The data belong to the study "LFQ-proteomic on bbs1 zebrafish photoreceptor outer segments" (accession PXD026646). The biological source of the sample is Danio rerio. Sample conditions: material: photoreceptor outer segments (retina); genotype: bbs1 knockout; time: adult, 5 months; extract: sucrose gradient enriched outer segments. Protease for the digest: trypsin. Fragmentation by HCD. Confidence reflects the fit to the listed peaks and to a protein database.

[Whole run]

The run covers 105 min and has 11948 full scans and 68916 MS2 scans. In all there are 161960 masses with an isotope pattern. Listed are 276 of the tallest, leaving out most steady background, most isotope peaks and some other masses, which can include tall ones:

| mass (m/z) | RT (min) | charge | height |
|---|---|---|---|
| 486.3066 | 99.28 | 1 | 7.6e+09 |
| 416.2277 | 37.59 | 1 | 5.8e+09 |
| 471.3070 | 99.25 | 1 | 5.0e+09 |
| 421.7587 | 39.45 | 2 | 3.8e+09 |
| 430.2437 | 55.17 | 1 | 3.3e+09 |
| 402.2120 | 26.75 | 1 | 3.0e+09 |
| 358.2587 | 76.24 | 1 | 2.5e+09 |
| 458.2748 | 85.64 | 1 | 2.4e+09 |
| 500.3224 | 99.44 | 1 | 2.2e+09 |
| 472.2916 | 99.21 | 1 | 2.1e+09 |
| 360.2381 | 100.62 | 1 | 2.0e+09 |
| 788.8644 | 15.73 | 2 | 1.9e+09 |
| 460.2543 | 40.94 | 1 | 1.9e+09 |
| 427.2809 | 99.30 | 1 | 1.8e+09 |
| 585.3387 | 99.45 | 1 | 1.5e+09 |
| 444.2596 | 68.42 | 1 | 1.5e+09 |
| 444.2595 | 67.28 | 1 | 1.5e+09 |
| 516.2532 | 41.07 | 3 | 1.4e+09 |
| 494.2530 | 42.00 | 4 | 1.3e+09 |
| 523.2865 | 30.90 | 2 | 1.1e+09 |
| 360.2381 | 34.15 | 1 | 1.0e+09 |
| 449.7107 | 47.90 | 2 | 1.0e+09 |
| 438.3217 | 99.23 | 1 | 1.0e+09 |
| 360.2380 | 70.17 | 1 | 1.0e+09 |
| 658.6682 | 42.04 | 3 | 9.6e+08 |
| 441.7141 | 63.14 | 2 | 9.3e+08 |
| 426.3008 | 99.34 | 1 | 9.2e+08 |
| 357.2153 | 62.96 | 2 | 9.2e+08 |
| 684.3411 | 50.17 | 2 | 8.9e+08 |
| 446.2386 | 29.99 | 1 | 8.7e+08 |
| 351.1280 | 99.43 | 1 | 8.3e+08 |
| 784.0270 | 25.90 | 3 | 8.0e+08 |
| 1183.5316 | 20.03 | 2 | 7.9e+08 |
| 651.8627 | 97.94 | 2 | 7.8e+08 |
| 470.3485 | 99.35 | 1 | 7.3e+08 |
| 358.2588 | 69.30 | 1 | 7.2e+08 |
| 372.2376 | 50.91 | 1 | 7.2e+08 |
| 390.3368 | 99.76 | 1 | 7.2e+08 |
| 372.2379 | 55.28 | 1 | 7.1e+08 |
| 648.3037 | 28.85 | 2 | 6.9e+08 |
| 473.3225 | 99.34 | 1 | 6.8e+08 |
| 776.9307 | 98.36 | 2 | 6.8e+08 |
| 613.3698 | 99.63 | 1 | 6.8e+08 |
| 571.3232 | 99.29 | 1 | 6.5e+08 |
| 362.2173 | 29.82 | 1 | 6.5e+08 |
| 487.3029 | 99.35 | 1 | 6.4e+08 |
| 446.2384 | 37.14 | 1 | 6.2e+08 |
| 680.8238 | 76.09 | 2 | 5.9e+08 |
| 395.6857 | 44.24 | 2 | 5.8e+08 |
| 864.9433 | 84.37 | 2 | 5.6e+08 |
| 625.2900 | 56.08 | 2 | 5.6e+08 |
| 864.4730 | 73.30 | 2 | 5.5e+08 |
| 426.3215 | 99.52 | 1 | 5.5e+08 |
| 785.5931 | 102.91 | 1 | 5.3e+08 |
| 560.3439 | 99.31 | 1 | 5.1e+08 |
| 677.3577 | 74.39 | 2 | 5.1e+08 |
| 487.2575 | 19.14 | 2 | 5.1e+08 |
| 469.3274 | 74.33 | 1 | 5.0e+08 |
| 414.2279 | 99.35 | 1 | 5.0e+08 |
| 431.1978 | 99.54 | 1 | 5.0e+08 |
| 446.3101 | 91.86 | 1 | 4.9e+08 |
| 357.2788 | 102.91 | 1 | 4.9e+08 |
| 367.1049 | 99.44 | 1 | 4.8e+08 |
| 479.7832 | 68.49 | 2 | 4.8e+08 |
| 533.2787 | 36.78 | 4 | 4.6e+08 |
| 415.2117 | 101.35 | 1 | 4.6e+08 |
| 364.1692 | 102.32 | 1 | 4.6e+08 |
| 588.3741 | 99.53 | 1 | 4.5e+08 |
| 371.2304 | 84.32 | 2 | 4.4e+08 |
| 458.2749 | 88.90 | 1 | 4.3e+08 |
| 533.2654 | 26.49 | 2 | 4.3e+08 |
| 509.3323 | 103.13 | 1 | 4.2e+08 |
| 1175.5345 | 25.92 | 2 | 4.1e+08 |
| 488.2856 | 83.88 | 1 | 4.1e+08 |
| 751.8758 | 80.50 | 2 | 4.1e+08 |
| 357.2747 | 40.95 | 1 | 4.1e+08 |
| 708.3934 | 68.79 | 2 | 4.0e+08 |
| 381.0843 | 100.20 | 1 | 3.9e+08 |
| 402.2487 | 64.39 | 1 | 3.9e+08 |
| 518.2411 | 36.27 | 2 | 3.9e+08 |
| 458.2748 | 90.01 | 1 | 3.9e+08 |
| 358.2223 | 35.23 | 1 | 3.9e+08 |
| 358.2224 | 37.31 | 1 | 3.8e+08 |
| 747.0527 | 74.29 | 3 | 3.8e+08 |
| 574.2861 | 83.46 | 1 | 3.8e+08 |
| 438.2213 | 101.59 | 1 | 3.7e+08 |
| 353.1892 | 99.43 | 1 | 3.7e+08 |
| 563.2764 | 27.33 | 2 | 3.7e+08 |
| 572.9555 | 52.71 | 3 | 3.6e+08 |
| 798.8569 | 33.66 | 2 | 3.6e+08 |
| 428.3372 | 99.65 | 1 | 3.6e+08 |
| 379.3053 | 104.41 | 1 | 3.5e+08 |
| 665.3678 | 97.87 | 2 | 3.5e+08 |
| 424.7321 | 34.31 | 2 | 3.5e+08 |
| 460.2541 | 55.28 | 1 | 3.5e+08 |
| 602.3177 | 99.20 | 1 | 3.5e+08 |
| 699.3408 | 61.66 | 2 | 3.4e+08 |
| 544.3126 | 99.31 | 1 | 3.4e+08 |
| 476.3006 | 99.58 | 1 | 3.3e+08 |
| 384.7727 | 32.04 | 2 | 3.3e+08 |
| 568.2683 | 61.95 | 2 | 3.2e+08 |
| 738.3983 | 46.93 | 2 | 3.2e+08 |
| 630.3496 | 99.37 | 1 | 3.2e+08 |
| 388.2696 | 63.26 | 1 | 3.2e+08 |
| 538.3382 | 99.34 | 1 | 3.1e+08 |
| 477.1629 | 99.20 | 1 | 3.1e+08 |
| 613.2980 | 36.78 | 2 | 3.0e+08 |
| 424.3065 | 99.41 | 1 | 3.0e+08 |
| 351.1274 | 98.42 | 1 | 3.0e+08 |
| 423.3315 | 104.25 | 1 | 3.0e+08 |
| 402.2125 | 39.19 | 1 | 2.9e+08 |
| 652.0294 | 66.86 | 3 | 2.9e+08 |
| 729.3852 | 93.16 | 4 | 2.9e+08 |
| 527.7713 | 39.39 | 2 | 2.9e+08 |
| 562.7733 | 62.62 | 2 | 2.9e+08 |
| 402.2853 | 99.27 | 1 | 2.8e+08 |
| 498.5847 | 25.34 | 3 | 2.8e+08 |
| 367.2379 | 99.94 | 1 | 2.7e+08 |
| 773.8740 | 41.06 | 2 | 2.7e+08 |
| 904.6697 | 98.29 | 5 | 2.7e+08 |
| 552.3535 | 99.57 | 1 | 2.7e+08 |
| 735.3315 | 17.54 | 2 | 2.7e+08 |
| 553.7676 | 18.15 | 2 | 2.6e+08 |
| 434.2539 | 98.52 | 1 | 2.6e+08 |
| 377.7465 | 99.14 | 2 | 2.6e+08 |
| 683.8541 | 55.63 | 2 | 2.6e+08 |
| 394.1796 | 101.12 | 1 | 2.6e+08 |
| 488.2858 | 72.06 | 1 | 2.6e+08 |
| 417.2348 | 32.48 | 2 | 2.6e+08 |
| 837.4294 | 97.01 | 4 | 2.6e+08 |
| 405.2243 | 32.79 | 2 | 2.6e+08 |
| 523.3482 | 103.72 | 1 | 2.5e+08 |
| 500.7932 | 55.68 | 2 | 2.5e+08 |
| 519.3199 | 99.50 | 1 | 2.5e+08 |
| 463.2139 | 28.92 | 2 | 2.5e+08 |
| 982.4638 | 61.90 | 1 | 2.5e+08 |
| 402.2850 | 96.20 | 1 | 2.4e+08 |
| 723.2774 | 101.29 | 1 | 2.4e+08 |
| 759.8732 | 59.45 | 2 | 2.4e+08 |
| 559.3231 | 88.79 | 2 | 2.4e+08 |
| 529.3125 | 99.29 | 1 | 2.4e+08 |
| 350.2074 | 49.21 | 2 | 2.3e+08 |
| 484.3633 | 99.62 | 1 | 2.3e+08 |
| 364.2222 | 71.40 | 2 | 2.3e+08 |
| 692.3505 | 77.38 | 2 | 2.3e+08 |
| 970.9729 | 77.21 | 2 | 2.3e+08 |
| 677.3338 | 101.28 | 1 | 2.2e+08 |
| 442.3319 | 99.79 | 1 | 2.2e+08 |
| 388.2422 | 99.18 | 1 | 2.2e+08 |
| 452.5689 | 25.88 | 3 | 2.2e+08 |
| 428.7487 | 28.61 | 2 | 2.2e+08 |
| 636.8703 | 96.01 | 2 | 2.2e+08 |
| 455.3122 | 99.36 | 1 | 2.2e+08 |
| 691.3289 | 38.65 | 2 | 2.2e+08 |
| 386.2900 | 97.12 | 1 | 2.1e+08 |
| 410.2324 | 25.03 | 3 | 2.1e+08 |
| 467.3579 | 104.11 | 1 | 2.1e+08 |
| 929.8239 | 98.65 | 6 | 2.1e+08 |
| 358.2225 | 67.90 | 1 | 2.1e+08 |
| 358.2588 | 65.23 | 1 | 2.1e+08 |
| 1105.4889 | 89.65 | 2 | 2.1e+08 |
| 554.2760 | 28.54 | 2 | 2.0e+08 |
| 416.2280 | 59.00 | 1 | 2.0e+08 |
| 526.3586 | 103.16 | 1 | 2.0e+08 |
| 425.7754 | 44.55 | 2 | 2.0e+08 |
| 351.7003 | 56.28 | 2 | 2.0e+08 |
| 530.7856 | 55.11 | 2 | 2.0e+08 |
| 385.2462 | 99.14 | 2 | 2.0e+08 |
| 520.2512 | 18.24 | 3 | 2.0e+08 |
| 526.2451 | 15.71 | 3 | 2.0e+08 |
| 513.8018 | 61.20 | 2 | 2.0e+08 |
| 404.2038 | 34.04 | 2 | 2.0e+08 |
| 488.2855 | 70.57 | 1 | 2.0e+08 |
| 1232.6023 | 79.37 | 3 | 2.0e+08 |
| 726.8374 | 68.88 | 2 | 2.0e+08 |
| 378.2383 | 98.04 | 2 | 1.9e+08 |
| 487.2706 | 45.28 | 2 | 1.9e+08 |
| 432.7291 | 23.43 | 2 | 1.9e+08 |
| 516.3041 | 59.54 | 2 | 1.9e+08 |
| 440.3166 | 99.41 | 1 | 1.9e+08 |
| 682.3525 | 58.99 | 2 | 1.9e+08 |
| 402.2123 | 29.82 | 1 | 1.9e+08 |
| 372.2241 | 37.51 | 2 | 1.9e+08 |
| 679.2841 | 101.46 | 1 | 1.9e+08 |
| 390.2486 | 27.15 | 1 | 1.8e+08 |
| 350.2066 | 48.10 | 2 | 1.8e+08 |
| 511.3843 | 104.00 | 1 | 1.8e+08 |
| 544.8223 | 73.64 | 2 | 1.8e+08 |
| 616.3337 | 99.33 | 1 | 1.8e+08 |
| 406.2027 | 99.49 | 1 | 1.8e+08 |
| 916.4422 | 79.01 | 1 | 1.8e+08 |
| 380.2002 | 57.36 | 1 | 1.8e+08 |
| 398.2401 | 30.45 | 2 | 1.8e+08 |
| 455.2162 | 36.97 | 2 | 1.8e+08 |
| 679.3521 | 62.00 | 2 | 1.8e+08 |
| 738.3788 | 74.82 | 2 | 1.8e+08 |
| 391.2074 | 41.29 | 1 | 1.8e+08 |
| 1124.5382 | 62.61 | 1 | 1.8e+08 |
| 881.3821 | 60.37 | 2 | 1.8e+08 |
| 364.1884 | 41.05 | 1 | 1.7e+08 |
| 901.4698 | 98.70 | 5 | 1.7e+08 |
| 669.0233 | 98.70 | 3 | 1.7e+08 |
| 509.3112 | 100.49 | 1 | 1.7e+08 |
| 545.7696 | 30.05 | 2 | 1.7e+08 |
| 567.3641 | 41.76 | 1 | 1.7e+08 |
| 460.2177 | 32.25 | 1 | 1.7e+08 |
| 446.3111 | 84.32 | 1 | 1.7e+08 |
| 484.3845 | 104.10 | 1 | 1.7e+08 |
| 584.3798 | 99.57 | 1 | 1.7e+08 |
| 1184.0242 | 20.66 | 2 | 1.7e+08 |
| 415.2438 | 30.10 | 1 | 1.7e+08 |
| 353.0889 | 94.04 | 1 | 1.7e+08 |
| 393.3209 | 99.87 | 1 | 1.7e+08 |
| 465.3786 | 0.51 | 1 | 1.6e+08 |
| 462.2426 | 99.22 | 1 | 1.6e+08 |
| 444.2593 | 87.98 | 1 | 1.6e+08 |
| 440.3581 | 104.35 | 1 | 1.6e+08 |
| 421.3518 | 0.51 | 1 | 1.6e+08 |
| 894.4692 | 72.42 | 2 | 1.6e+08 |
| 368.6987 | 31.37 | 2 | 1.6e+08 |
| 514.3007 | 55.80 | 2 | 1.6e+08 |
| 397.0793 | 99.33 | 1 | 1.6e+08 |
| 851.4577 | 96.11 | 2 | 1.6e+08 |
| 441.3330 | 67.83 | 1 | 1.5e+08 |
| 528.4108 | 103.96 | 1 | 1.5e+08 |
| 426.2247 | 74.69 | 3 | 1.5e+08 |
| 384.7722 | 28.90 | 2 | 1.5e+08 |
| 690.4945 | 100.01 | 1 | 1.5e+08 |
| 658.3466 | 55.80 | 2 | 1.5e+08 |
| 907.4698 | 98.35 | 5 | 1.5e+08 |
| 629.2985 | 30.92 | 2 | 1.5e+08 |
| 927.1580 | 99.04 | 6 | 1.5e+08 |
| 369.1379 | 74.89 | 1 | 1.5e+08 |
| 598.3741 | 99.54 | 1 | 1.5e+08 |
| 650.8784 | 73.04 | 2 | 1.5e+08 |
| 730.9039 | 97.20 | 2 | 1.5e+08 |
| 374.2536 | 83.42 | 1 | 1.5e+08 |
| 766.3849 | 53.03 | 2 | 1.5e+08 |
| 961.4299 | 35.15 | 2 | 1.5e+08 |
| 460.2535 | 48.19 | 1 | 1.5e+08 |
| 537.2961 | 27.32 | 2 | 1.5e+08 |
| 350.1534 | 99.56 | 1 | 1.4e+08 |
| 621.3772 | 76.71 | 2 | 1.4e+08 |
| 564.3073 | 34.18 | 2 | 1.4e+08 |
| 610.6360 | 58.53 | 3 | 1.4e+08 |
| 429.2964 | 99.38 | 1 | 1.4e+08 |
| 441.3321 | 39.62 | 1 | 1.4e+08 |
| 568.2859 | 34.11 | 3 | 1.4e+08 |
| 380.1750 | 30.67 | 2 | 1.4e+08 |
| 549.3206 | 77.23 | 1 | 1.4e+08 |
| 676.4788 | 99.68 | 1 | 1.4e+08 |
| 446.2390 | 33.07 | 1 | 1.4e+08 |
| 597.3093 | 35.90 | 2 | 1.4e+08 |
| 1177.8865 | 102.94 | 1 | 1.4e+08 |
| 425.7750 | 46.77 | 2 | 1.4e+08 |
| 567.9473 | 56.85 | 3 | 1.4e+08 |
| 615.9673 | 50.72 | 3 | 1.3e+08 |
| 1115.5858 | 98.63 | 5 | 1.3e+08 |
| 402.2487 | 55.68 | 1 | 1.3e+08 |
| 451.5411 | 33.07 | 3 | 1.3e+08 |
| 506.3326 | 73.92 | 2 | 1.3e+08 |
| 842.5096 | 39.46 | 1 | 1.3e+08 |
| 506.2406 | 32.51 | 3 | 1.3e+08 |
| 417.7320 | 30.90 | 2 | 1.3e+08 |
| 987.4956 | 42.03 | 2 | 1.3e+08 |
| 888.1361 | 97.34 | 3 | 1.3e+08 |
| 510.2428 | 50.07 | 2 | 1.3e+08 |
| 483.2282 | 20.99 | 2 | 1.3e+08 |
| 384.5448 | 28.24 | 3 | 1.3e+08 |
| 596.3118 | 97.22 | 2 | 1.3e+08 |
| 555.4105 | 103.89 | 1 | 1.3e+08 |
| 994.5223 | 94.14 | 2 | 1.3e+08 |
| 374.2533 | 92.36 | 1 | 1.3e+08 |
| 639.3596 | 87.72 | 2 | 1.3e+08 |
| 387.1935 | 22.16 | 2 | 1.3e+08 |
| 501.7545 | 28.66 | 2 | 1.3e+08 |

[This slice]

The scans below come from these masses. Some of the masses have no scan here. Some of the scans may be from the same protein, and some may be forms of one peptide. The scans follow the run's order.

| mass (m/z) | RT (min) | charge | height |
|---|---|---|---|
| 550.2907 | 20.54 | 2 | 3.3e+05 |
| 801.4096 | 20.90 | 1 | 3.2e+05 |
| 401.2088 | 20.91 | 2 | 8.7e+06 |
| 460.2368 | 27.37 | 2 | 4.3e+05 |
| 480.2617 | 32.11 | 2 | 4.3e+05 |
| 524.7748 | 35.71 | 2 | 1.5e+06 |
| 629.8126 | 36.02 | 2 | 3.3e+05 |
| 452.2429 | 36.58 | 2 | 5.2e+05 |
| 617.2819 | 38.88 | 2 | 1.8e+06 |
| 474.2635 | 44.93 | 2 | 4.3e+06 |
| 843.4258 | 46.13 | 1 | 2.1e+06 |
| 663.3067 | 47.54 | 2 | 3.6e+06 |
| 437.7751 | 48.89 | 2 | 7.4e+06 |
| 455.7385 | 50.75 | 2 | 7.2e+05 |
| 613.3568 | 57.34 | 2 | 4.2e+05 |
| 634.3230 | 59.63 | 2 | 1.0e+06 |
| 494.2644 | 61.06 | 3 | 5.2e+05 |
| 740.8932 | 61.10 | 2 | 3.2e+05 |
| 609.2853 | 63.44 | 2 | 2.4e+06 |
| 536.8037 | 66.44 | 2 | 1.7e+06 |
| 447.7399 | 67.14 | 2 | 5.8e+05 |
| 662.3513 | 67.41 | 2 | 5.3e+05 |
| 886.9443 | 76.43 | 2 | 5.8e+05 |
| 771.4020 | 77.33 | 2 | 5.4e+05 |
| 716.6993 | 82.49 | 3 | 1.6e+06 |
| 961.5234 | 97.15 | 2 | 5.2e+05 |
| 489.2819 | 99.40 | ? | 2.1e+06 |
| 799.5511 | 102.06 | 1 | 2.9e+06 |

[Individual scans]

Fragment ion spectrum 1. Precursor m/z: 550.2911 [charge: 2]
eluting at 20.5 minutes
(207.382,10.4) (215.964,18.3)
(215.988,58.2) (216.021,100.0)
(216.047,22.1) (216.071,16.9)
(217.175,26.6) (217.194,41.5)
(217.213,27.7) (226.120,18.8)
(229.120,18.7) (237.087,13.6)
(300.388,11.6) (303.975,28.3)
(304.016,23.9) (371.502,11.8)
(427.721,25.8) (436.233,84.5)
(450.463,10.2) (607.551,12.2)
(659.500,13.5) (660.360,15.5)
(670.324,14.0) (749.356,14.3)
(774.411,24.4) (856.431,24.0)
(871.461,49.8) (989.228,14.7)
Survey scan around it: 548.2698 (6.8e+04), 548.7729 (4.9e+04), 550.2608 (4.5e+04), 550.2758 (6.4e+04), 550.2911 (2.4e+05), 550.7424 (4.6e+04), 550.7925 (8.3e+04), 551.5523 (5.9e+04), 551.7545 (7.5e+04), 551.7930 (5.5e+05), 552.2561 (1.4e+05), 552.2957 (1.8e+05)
Top candidate: IDPNNTAVQK (fairly confident)
Peak assignments: 436.233 = y8++; 871.461 = y8; 427.721 = y8-NH3++; 774.411 = y7; 229.120 = b2; 660.360 = y6

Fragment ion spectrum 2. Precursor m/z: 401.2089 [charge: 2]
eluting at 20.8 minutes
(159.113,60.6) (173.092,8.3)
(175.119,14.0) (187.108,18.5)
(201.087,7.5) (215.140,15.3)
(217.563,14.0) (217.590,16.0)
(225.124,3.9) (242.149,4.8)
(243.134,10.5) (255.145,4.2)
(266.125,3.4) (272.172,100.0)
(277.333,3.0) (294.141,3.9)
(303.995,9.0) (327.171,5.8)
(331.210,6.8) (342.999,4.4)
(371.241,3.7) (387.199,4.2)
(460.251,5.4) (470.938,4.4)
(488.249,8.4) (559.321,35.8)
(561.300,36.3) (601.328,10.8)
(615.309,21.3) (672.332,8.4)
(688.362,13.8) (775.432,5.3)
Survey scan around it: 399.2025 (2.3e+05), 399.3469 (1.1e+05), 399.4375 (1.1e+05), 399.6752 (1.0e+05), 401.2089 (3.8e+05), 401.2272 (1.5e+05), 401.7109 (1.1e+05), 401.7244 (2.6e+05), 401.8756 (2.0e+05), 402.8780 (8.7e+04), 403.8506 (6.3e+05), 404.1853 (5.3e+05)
Top candidate: SVVEDPR (fairly confident)
Peak assignments: 272.172 = y2; 159.113 = a2; 615.309 = y5; 187.108 = b2; 175.119 = y1; 255.145 = y2-NH3; 387.199 = y3

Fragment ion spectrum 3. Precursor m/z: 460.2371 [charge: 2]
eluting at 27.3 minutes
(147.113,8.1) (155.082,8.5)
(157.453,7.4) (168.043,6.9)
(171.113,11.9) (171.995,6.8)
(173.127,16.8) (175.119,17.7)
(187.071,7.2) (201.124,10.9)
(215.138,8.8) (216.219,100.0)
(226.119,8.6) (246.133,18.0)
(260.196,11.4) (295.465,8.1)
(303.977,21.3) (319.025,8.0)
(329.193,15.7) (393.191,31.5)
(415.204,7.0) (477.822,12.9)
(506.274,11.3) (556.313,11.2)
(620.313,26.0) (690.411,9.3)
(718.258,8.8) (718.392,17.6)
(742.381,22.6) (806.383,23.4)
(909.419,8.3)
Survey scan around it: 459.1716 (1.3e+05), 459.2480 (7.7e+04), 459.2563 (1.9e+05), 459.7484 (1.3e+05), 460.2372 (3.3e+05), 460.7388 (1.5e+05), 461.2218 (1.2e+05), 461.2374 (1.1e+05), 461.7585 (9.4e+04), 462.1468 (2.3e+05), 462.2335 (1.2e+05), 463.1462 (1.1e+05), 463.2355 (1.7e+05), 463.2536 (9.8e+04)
Top candidate: LGENIAM[+15.9949]R (confident)
Peak assignments: 393.191 = y3; 620.313 = y5; 806.383 = y7; 742.381 = y7-CH4SO; 175.119 = y1; 329.193 = y3-CH4SO; 171.113 = b2; 506.274 = y4

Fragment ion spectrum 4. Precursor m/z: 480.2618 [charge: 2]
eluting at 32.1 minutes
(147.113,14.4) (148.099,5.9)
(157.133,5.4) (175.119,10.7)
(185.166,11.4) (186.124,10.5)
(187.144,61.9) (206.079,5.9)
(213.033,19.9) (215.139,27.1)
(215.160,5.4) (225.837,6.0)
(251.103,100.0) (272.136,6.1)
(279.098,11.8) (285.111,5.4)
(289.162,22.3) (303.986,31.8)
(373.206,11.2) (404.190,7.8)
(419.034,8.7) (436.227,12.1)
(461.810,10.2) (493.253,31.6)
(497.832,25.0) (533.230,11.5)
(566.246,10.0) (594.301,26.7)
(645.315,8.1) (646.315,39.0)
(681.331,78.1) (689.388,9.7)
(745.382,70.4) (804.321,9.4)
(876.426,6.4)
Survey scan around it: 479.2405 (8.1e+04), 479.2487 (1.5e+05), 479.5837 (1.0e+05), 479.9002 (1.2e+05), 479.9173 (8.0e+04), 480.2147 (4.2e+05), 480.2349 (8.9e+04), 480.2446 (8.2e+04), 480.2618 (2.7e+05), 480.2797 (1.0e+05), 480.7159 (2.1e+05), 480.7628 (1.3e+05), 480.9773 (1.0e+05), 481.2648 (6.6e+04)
Top candidate: TIVIEDNR (confident)
Peak assignments: 745.382 = y6; 187.144 = a2; 646.315 = y5; 215.139 = b2; 289.162 = y2; 533.230 = y4; 175.119 = y1; 404.190 = y3; 272.136 = y2-NH3

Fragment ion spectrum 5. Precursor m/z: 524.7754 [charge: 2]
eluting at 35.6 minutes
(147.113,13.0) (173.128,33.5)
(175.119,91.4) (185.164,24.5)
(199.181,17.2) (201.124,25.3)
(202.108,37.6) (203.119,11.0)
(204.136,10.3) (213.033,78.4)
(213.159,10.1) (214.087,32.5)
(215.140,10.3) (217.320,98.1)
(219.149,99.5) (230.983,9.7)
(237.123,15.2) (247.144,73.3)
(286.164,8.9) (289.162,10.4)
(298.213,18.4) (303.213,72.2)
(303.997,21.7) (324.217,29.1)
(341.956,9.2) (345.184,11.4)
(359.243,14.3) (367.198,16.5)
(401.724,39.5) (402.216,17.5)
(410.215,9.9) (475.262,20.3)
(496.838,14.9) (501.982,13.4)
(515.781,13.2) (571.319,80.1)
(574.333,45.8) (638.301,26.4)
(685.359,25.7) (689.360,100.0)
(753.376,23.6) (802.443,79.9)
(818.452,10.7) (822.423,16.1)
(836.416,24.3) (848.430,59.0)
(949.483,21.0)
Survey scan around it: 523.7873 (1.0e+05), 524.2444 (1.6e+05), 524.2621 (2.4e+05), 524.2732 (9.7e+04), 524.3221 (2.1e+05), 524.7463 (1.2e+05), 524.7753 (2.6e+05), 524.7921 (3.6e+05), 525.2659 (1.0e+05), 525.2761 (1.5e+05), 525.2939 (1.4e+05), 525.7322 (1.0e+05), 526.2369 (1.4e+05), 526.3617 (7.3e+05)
Top candidate: VTYNPDAIR (confident)
Peak assignments: 175.119 = y1; 571.319 = y5; 848.430 = y7; 173.128 = a2; 685.359 = y6; 201.124 = b2; 949.483 = y8; 359.243 = y3; 286.164 = y5++

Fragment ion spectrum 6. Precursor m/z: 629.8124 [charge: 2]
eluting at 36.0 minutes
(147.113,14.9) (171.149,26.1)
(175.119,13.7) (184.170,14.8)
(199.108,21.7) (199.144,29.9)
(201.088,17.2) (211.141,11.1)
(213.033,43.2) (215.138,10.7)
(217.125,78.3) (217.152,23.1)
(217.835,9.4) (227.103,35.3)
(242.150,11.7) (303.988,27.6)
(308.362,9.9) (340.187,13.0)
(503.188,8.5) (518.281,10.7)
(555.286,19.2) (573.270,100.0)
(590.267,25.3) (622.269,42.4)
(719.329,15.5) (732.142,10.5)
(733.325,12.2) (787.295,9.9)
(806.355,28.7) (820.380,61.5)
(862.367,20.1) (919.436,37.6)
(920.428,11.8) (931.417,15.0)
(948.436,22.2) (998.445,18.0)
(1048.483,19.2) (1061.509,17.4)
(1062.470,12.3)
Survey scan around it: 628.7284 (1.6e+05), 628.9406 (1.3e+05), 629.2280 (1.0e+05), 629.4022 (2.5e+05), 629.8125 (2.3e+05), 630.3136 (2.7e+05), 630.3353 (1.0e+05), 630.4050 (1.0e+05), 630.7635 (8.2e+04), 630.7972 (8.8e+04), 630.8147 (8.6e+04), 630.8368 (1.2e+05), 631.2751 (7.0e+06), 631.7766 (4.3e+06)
Top candidate: IPEISAQEEDK (confident)
Peak assignments: 573.270 = y10++; 919.436 = y8; 806.355 = y7; 1048.483 = y9; 719.329 = y6; 147.113 = y1; 340.187 = b3; 211.141 = b2

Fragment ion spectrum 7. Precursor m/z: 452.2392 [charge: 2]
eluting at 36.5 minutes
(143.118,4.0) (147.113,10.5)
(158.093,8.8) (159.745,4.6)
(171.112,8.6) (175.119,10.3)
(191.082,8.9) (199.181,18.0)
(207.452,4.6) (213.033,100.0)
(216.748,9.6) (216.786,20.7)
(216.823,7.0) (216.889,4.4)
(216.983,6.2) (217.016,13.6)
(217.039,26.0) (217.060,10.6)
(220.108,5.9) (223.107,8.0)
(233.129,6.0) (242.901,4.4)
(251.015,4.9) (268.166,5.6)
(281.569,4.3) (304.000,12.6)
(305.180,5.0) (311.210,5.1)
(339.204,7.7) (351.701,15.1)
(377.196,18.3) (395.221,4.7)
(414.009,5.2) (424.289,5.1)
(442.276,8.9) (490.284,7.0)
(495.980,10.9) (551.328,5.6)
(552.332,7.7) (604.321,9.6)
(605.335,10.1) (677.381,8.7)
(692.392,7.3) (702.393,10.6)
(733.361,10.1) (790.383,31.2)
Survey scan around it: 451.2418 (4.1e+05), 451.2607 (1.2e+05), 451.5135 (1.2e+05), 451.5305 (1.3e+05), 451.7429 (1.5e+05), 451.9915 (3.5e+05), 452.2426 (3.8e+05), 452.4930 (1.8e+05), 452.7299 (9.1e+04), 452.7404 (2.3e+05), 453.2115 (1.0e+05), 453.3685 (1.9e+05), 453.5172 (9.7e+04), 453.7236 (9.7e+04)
Against scan 3, this peptide measures about 16.00 Da lighter. Shared peaks include that scan's b2 and y1. Shifted by that mass: scan 3's y3 to 377.196, y4 to 490.284, y5 to 604.321, y7 to 790.383.
Top candidate: LGENIAMR (confident)
Peak assignments: 790.383 = y7; 377.196 = y3; 175.119 = y1; 733.361 = y6; 604.321 = y5; 158.093 = y1-NH3; 171.112 = b2; 490.284 = y4; 143.118 = a2

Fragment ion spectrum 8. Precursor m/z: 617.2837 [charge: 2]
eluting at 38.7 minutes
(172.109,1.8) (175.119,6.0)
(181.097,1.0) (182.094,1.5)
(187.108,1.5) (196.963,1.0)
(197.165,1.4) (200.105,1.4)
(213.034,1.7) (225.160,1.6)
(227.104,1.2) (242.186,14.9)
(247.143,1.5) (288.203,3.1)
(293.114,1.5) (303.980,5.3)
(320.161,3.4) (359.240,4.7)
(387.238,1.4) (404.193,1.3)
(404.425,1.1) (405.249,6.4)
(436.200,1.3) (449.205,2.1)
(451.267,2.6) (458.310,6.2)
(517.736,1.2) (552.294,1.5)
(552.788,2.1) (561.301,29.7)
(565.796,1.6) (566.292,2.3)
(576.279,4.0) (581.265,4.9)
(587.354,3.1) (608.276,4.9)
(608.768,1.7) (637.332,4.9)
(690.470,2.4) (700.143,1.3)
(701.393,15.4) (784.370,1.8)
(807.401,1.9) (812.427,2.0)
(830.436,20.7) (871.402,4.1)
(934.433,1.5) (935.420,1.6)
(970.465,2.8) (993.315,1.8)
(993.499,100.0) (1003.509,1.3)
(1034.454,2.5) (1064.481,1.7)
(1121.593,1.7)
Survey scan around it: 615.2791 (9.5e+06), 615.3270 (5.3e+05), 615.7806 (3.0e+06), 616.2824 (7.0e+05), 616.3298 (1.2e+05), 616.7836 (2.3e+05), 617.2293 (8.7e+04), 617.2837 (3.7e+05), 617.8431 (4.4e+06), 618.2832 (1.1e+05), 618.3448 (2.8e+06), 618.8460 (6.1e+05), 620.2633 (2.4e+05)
Top candidate: QAYSM[+15.9949]ADYLR (fairly confident)
Peak assignments: 175.119 = y1; 608.276 = prec-H2O++; 637.332 = y5; 871.402 = y7; 288.203 = y2; 970.465 = y8-CH4SO; 451.267 = y3; 1034.454 = y8; 566.292 = y4; 807.401 = y7-CH4SO; 172.109 = a2; 784.370 = y6; 608.768 = prec-NH3++; 182.094 = b2-H2O; 200.105 = b2; 436.200 = y7++; 517.736 = y8++

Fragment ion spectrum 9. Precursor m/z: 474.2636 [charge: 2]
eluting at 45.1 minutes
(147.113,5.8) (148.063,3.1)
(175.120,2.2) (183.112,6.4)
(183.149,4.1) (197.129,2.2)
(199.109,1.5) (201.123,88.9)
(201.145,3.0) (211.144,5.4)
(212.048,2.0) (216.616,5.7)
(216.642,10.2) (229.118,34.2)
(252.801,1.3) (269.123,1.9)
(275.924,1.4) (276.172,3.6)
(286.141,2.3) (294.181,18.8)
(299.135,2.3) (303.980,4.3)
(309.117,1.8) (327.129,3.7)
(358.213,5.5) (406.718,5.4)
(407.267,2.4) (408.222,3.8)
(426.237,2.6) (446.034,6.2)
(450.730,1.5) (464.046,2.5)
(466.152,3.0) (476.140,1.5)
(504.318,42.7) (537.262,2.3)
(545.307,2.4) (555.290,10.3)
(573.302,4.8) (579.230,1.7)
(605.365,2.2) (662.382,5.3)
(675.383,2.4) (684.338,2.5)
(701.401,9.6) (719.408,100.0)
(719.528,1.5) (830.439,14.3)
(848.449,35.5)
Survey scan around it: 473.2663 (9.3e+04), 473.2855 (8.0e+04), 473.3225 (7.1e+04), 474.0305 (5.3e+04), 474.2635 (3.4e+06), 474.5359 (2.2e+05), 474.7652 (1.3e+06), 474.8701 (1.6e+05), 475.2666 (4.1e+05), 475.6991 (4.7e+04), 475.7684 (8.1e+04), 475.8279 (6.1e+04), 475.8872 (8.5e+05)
Top candidate: VEGGTPLFK (confident)
Peak assignments: 719.408 = y7; 201.123 = a2; 504.318 = y4; 848.449 = y8; 229.118 = b2; 294.181 = y2; 830.439 = y8-H2O; 701.401 = y7-H2O; 147.113 = y1; 358.213 = internal PLF; 211.144 = internal PL; 662.382 = y6; 183.149 = internal PL-CO; 276.172 = y2-H2O; 407.267 = y3; 286.141 = b3; 605.365 = y5; 199.109 = internal TP

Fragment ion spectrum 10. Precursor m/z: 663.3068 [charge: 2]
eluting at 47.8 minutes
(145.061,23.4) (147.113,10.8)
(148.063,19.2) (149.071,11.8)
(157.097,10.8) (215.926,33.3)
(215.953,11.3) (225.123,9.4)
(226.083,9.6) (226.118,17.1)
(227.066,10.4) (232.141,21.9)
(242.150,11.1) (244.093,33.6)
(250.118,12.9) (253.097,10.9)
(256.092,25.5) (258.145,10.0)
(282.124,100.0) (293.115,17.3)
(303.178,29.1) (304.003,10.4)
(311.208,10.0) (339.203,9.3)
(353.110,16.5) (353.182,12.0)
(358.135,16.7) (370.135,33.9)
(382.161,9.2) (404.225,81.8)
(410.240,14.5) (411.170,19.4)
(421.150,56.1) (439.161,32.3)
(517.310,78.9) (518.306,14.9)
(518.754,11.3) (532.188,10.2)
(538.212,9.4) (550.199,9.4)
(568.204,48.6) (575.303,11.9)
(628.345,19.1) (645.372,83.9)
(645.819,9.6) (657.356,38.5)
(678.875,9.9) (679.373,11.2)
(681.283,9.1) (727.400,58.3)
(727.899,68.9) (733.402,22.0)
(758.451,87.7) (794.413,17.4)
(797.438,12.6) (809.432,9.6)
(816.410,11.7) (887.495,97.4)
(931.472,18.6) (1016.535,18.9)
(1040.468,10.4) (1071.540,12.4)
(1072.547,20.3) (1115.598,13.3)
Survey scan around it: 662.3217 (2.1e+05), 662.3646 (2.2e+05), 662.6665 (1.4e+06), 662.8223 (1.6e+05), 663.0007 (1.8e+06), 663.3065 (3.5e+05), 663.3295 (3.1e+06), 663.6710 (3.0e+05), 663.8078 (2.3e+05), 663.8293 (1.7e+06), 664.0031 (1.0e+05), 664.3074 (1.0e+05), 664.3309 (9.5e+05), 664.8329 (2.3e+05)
Top candidate: GVEGM[+15.9949]NFADIEK (fairly confident)
Peak assignments: 353.182 = y6-NH3++; 575.303 = y5; 147.113 = y1; 157.097 = b2; 1040.468 = y9; 258.145 = a3

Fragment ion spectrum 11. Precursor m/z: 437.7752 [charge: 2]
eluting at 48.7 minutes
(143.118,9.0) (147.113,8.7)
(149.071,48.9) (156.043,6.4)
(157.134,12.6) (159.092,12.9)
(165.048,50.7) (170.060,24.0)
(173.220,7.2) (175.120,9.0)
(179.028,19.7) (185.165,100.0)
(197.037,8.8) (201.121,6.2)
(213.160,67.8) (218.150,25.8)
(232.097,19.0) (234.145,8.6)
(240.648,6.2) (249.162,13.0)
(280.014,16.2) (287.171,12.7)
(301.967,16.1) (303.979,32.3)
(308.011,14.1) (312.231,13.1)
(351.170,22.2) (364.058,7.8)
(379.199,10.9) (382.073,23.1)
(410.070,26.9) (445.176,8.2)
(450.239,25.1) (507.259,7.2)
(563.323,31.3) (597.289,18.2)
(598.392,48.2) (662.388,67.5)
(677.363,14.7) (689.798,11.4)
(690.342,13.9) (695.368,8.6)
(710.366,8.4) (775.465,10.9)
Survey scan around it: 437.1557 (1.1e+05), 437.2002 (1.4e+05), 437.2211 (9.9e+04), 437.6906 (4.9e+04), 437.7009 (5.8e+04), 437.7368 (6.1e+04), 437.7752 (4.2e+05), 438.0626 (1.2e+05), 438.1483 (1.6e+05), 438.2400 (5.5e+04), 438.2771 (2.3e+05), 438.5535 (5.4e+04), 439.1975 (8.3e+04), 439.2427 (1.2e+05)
Top candidate: VLVLVM[+15.9949]GK (confident)
Peak assignments: 185.165 = a2; 213.160 = b2; 662.388 = y6; 598.392 = y6-CH4SO; 563.323 = y5; 450.239 = y4; 351.170 = y3; 312.231 = b3; 287.171 = y3-CH4SO; 147.113 = y1

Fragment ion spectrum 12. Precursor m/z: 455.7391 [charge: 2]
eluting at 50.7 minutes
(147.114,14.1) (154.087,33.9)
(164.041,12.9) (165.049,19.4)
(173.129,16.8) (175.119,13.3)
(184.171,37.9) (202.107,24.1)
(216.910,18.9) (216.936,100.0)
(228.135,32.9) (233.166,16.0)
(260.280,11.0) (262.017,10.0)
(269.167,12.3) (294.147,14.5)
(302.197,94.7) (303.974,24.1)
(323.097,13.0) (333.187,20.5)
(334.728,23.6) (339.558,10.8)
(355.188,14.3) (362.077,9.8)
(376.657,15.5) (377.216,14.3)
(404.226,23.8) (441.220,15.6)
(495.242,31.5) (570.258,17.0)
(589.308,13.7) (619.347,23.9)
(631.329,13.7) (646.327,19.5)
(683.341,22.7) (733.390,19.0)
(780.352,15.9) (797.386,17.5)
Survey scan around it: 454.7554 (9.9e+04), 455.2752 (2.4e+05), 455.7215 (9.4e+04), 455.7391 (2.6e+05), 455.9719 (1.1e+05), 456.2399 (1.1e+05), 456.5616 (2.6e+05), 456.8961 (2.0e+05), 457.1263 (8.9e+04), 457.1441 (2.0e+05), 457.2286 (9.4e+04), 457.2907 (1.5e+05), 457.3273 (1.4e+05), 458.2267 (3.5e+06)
Top candidate: INIEFM[+15.9949]K (confident)
Peak assignments: 228.135 = b2; 619.347 = y5-CH4SO; 683.341 = y5; 733.390 = y6-CH4SO; 797.386 = y6; 570.258 = y4; 780.352 = y6-NH3; 441.220 = y3; 294.147 = y2; 377.216 = y3-CH4SO; 147.114 = y1
Likely co-fragmented peptide: VFTSWTGGGAAASR (3+), giving 175.119 = y1; 333.187 = y3; 404.226 = y4; 589.308 = y7; 646.327 = y8

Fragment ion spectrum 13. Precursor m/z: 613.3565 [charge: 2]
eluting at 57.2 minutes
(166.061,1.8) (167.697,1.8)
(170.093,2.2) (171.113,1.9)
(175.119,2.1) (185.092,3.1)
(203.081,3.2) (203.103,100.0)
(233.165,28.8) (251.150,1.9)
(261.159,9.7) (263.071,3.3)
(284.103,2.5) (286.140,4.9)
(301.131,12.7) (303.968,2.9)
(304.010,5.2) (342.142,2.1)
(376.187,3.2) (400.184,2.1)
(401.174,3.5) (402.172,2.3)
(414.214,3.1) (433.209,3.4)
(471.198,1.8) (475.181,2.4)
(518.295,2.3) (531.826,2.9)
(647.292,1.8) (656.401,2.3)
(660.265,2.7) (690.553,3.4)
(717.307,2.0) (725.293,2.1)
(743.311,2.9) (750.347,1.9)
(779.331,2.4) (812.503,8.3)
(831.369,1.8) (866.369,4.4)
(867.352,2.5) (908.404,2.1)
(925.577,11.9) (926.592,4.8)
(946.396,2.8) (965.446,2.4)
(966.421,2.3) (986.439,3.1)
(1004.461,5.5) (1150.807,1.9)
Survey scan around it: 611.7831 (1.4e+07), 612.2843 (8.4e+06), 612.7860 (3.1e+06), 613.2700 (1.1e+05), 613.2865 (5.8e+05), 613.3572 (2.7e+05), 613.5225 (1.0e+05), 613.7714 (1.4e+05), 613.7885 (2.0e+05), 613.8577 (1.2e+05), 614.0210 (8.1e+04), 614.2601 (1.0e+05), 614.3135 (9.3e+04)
Top candidate: YHLGVTPAVIR (leaning)
Peak assignments: 301.131 = b2; 925.577 = y9; 812.503 = y8; 414.214 = b3; 531.826 = y10++; 656.401 = y6; 175.119 = y1

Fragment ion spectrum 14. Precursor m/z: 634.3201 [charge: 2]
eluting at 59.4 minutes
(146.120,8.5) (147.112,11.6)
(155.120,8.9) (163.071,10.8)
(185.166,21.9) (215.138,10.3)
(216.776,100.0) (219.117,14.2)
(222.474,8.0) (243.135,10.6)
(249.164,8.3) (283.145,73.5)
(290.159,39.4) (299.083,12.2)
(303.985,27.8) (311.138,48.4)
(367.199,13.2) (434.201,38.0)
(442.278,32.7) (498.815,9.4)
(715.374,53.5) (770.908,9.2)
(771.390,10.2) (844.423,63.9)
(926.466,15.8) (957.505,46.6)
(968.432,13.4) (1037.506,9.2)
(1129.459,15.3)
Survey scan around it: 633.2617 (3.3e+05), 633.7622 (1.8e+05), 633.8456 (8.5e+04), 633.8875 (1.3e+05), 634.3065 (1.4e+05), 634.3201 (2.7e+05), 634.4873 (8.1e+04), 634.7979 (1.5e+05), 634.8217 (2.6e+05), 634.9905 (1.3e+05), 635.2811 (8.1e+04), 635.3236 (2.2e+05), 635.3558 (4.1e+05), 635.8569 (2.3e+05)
Top candidate: FYIEGSEPGLR (fairly confident)
Peak assignments: 283.145 = a2; 844.423 = y8; 715.374 = y7; 311.138 = b2; 957.505 = y9; 442.278 = y4; 243.135 = internal IE; 215.138 = internal IE-CO

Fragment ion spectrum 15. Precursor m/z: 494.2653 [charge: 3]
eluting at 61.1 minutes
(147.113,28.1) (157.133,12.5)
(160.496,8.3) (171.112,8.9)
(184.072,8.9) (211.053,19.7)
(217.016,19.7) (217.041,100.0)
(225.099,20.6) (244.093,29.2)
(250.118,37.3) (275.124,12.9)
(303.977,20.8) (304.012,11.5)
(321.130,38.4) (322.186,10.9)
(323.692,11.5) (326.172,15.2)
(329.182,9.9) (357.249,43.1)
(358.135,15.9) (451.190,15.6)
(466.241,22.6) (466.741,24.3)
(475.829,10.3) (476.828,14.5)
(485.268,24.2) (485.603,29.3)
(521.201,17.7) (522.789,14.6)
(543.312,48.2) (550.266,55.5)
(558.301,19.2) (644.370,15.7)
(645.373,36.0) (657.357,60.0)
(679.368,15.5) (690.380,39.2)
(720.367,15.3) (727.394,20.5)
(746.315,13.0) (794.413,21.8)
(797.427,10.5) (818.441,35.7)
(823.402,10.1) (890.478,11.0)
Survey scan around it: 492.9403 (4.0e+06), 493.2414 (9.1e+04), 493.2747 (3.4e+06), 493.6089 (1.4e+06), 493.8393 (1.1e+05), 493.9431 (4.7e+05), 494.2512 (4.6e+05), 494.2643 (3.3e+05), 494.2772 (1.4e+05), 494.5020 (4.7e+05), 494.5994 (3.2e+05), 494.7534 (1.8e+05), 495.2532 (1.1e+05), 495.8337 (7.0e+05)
Top candidate: SHPEVIGAFGEPIK (confident)
Peak assignments: 550.266 = b5; 543.312 = y5; 357.249 = y3; 690.380 = y6; 818.441 = y8; 147.113 = y1; 225.099 = b2; 451.190 = b4; 720.367 = b7; 326.172 = internal PEV
Likely co-fragmented peptide: DQNYPGAIAIHHPNVAEK (4+), giving 244.093 = b2; 358.135 = b3; 521.201 = b4; 657.357 = y6; 746.315 = b7; 794.413 = y7

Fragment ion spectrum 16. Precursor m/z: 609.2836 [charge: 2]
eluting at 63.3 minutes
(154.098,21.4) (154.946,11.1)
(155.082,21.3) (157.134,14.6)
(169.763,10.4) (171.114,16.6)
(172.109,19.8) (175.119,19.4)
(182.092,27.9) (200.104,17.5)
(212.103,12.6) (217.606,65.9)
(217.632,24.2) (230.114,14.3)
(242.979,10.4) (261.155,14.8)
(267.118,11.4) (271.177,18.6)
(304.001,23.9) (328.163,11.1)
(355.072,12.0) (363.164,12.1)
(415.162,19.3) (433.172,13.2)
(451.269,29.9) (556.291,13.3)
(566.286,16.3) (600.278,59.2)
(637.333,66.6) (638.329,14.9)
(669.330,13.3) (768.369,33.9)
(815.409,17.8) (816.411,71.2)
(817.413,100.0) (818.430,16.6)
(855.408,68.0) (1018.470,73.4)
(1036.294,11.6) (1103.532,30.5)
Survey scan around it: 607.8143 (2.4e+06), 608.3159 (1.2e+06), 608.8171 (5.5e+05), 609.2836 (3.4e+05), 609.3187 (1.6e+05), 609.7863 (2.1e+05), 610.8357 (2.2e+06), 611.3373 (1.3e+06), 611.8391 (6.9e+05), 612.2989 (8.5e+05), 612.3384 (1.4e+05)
Compared with scan 8, this peptide measures about 16.00 Da lighter. The peaks in common include scan 8's b2, y1, y3, y4 and y5. Shifted by that mass: that scan's y6 to 768.369, y7 to 855.408, y8 to 1018.470.
Top candidate: QAYSMADYLR (confident)
Peak assignments: 1018.470 = y8; 855.408 = y7; 637.333 = y5; 600.278 = prec-H2O++; 768.369 = y6; 451.269 = y3; 182.092 = b2-H2O; 172.109 = a2; 175.119 = y1; 271.177 = y2-NH3; 200.104 = b2; 566.286 = y4; 433.172 = b4-NH3; 363.164 = b3

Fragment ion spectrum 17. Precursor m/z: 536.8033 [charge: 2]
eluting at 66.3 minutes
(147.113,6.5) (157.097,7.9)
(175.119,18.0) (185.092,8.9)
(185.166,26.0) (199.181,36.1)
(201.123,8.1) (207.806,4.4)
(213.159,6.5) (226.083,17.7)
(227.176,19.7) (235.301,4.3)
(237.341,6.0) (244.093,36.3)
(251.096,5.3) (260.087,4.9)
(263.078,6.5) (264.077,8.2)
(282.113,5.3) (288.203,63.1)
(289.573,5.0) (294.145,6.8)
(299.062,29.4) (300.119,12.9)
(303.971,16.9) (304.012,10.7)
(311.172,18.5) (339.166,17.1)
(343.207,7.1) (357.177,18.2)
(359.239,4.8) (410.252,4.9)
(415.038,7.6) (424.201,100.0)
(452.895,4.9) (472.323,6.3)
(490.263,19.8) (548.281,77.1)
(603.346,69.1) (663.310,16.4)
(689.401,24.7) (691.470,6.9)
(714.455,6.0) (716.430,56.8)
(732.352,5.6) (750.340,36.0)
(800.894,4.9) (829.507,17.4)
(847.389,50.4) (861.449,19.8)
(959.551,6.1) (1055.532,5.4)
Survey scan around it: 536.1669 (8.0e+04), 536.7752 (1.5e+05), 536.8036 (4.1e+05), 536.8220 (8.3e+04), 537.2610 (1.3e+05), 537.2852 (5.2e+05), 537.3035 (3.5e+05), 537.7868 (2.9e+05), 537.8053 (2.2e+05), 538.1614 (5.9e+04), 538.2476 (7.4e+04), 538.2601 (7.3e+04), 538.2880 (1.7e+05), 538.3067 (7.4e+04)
Top candidate: ENIILSDIR (confident)
Peak assignments: 603.346 = y5; 288.203 = y2; 716.430 = y6; 244.093 = b2; 490.263 = y4; 357.177 = b3; 175.119 = y1; 226.083 = b2-H2O; 829.507 = y7; 339.166 = b3-H2O

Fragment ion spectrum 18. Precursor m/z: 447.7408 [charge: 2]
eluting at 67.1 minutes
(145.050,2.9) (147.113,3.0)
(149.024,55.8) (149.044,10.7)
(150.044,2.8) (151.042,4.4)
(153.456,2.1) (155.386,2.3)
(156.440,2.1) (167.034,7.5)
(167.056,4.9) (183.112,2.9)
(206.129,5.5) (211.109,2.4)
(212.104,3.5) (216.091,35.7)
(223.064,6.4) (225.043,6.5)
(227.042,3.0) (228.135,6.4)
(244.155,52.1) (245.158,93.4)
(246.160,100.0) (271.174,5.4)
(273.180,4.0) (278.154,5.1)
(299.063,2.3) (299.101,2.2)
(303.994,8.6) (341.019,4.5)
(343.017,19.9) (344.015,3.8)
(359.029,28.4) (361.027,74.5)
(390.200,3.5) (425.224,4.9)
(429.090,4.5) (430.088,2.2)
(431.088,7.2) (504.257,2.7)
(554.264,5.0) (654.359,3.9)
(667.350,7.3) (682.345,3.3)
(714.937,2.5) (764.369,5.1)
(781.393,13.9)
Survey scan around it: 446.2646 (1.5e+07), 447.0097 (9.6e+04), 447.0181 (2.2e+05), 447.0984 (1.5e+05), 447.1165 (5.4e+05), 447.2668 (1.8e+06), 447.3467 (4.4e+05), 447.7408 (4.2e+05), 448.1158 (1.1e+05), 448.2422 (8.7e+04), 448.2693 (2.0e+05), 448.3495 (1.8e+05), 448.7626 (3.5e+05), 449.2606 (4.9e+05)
Compared with scan 12, this peptide measures about 16.00 Da lighter. Shared peaks include that scan's b2 and y1. Moved by the same mass: that scan's y2 to 278.154, y3 to 425.224, y4 to 554.264, y5 to 667.350, y6 to 781.393.
Top candidate: INIEFMK (fairly confident)
Peak assignments: 781.393 = y6; 667.350 = y5; 228.135 = b2; 278.154 = y2; 764.369 = y6-NH3; 554.264 = y4; 425.224 = y3; 147.113 = y1; 211.109 = b2-NH3

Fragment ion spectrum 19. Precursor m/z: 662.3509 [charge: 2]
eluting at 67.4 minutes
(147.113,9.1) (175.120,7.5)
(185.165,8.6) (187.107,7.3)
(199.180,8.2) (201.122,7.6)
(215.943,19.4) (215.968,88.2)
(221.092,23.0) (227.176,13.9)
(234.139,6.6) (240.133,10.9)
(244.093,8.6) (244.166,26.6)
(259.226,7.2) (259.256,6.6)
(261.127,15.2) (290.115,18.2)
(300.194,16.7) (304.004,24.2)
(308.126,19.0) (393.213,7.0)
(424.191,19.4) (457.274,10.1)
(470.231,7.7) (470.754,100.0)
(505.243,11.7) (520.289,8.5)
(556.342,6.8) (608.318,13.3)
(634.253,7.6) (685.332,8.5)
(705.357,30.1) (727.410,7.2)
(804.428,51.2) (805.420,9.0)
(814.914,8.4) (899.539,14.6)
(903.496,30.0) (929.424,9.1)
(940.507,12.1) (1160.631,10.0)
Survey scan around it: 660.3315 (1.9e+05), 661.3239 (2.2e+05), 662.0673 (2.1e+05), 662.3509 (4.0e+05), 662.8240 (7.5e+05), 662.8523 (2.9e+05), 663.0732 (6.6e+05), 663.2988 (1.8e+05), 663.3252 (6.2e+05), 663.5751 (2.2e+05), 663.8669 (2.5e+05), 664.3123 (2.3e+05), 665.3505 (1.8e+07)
Top candidate: YGSLVVFQGEPK (confident)
Peak assignments: 804.428 = y7; 705.357 = y6; 903.496 = y8; 244.166 = y2; 221.092 = b2; 308.126 = b3; 290.115 = b3-H2O; 300.194 = internal SLV; 1160.631 = y11; 147.113 = y1

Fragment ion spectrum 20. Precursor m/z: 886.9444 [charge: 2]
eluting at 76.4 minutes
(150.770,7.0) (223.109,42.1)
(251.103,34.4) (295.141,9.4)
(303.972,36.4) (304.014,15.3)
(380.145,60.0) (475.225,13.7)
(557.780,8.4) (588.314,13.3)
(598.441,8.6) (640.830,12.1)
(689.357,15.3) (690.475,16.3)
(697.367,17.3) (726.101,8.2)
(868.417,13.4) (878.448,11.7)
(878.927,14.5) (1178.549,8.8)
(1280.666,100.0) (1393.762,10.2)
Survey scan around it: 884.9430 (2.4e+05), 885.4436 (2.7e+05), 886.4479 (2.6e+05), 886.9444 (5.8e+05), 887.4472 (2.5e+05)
Top candidate: not identified

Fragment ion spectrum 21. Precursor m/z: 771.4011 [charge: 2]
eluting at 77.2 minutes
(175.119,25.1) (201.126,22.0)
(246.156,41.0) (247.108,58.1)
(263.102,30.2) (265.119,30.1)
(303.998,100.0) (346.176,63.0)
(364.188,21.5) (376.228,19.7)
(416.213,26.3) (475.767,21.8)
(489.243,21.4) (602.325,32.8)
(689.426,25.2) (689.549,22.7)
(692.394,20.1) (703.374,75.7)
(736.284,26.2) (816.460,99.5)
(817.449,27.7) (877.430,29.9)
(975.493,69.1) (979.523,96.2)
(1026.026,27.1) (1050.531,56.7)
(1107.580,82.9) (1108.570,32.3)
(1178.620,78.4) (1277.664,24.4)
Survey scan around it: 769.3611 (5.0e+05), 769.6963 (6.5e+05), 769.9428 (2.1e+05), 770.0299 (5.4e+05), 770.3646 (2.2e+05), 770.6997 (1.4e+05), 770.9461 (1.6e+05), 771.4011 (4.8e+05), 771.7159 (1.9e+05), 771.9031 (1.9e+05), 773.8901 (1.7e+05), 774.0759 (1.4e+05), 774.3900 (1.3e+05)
Top candidate: YTVAQYLTLQDAR (confident)
Peak assignments: 816.460 = y7; 979.523 = y8; 1107.580 = y9; 1178.620 = y10; 703.374 = y6; 346.176 = b3-H2O; 247.108 = b2-H2O; 246.156 = y2; 602.325 = y5; 265.119 = b2; 175.119 = y1; 364.188 = b3; 489.243 = y4

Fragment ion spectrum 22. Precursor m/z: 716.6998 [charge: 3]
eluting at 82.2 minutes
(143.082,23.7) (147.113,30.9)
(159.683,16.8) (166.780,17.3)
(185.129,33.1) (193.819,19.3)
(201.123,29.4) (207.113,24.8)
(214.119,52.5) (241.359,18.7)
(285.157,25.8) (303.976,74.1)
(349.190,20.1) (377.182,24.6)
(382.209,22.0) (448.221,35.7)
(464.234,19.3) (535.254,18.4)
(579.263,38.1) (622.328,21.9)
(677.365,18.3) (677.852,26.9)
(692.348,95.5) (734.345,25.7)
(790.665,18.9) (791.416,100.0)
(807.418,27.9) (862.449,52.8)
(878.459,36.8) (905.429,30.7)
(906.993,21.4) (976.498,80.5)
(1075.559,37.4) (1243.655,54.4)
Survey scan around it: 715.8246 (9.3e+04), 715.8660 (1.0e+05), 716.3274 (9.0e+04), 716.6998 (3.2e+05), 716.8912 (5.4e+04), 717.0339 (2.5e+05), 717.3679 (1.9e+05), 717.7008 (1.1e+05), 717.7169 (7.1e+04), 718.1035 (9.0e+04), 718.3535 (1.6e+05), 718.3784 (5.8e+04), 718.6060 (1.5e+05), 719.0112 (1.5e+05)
Top candidate: AAAYALTDQPAVNAVIDDTTK (confident)
Peak assignments: 791.416 = y7; 692.348 = y6; 976.498 = y9; 1243.655 = y12; 862.449 = y8; 214.119 = b3; 579.263 = y5; 1075.559 = y10; 448.221 = b5; 185.129 = internal AL; 147.113 = y1; 905.429 = b9; 677.852 = y13-NH3++; 285.157 = internal AVN; 377.182 = b4; 143.082 = b2; 382.209 = internal PAVN; 622.328 = y12++; 349.190 = a4; 464.234 = y4

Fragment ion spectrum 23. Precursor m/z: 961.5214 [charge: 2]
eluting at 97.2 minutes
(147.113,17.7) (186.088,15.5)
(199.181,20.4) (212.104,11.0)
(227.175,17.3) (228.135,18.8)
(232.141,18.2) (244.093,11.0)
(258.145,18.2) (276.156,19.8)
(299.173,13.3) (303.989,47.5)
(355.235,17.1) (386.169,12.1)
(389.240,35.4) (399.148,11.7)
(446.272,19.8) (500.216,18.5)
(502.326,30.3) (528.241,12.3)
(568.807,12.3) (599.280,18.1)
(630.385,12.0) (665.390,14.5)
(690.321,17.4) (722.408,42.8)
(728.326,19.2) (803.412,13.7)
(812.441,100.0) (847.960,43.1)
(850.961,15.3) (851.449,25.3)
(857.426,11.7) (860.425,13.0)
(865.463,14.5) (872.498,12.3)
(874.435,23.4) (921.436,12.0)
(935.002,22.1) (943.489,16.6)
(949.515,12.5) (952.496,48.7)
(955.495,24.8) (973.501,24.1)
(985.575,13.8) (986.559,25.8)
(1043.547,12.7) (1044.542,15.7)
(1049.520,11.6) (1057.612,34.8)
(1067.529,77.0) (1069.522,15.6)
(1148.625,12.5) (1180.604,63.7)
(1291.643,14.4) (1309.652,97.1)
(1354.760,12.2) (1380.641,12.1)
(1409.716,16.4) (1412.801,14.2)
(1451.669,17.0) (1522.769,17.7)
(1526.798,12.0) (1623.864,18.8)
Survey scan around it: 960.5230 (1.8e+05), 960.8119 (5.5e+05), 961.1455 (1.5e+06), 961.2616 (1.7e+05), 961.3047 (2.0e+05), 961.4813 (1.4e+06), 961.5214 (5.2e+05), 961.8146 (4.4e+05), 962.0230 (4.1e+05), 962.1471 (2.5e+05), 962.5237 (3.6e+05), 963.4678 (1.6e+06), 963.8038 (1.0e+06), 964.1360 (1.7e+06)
Top candidate: LNAPDGPSLADQLALTIGR (confident)
Peak assignments: 812.441 = y16++; 847.960 = y17++; 1057.612 = y10; 986.559 = y9; 446.272 = y4; 228.135 = b2; 1623.864 = y16; 232.141 = y2; 299.173 = b3; 1354.760 = y13; 630.385 = y6; 1526.798 = y15
Likely co-fragmented peptide: LLQTSMEAVAGQENVEIDTEGYLLEK (3+), giving 147.113 = y1; 227.175 = b2; 276.156 = y2; 355.235 = b3; 389.240 = y3; 502.326 = y4; 665.390 = y5; 722.408 = y6; 851.449 = y7; 874.435 = b8; 952.496 = y8; 973.501 = b9; 1044.542 = b10; 1067.529 = y9; 1180.604 = y10; 1309.652 = y11; 1522.769 = y13

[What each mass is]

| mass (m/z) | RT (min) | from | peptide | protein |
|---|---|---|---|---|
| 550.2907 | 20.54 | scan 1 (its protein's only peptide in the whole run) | IDPNNTAVQK | tomm34 (rests on one peptide) |
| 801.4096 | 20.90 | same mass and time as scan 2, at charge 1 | SVVEDPR | dlst |
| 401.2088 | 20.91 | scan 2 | SVVEDPR | dlst |
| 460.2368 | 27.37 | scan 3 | LGENIAM[+15.9949]R | tsfm |
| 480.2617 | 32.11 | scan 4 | TIVIEDNR | timm21 |
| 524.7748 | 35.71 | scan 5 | VTYNPDAIR | tdh2 |
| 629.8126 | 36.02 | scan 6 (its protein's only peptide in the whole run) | IPEISAQEEDK | tmem231 (rests on one peptide) |
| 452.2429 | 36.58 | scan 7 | LGENIAMR | tsfm |
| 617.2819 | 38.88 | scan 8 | QAYSM[+15.9949]ADYLR | pfn2a |
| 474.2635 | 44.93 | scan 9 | VEGGTPLFK | dlst |
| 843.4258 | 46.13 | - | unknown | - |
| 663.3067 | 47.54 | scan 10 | GVEGM[+15.9949]NFADIEK | dlst |
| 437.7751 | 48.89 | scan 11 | VLVLVM[+15.9949]GK | pfn2a |
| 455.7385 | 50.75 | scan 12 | INIEFM[+15.9949]K | tpp1 |
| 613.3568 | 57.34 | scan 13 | YHLGVTPAVIR (uncertain) | tpp1, if the peptide is right |
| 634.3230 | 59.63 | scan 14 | FYIEGSEPGLR | timm21 |
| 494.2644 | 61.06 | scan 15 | SHPEVIGAFGEPIK | timm21 |
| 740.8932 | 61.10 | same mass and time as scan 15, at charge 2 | SHPEVIGAFGEPIK | timm21 |
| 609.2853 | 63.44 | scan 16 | QAYSMADYLR | pfn2a |
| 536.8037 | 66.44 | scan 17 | ENIILSDIR | tdh2 |
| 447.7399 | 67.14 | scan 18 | INIEFMK | tpp1 |
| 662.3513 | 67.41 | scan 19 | YGSLVVFQGEPK | tsfm |
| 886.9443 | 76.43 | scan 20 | unknown | - |
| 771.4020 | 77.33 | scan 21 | YTVAQYLTLQDAR | tsfm |
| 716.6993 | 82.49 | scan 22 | AAAYALTDQPAVNAVIDDTTK | dlst |
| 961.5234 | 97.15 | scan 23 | LNAPDGPSLADQLALTIGR | tsfm |
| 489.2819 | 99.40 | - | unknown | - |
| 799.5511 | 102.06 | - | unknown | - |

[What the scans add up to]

- Scans 2, 9, 10 and 22: 4 peptides of Dihydrolipoyllysine-residue succinyltransferase component of 2-oxoglutarate dehydrogenase complex, mitochondrial (dlst, Q7ZVL3). These scans cover residues 134-142, 292-312, 339-350 and 446-452 of its 458 residues.
- Scans 3, 7, 19, 21 and 23: 4 peptides of Elongation factor Ts, mitochondrial (tsfm, A1A5Z3). These scans cover residues 160-186, 218-229 and 277-289 of its 305 residues.
- Scans 4, 14 and 15: 3 peptides of Mitochondrial import inner membrane translocase subunit Tim21 (timm21, E7F4T6). These scans cover residues 145-158, 189-199 and 231-238 of its 238 residues.
- Scans 5 and 17: 2 peptides of L-threonine 3-dehydrogenase, mitochondrial (tdh2, A5PLC4). These scans cover residues 70-78 and 304-312 of its 363 residues.
- Scans 8, 11 and 16: 2 peptides of Profilin (pfn2a, Q7ZVJ0). These scans cover residues 108-115 and 126-135 of its 139 residues.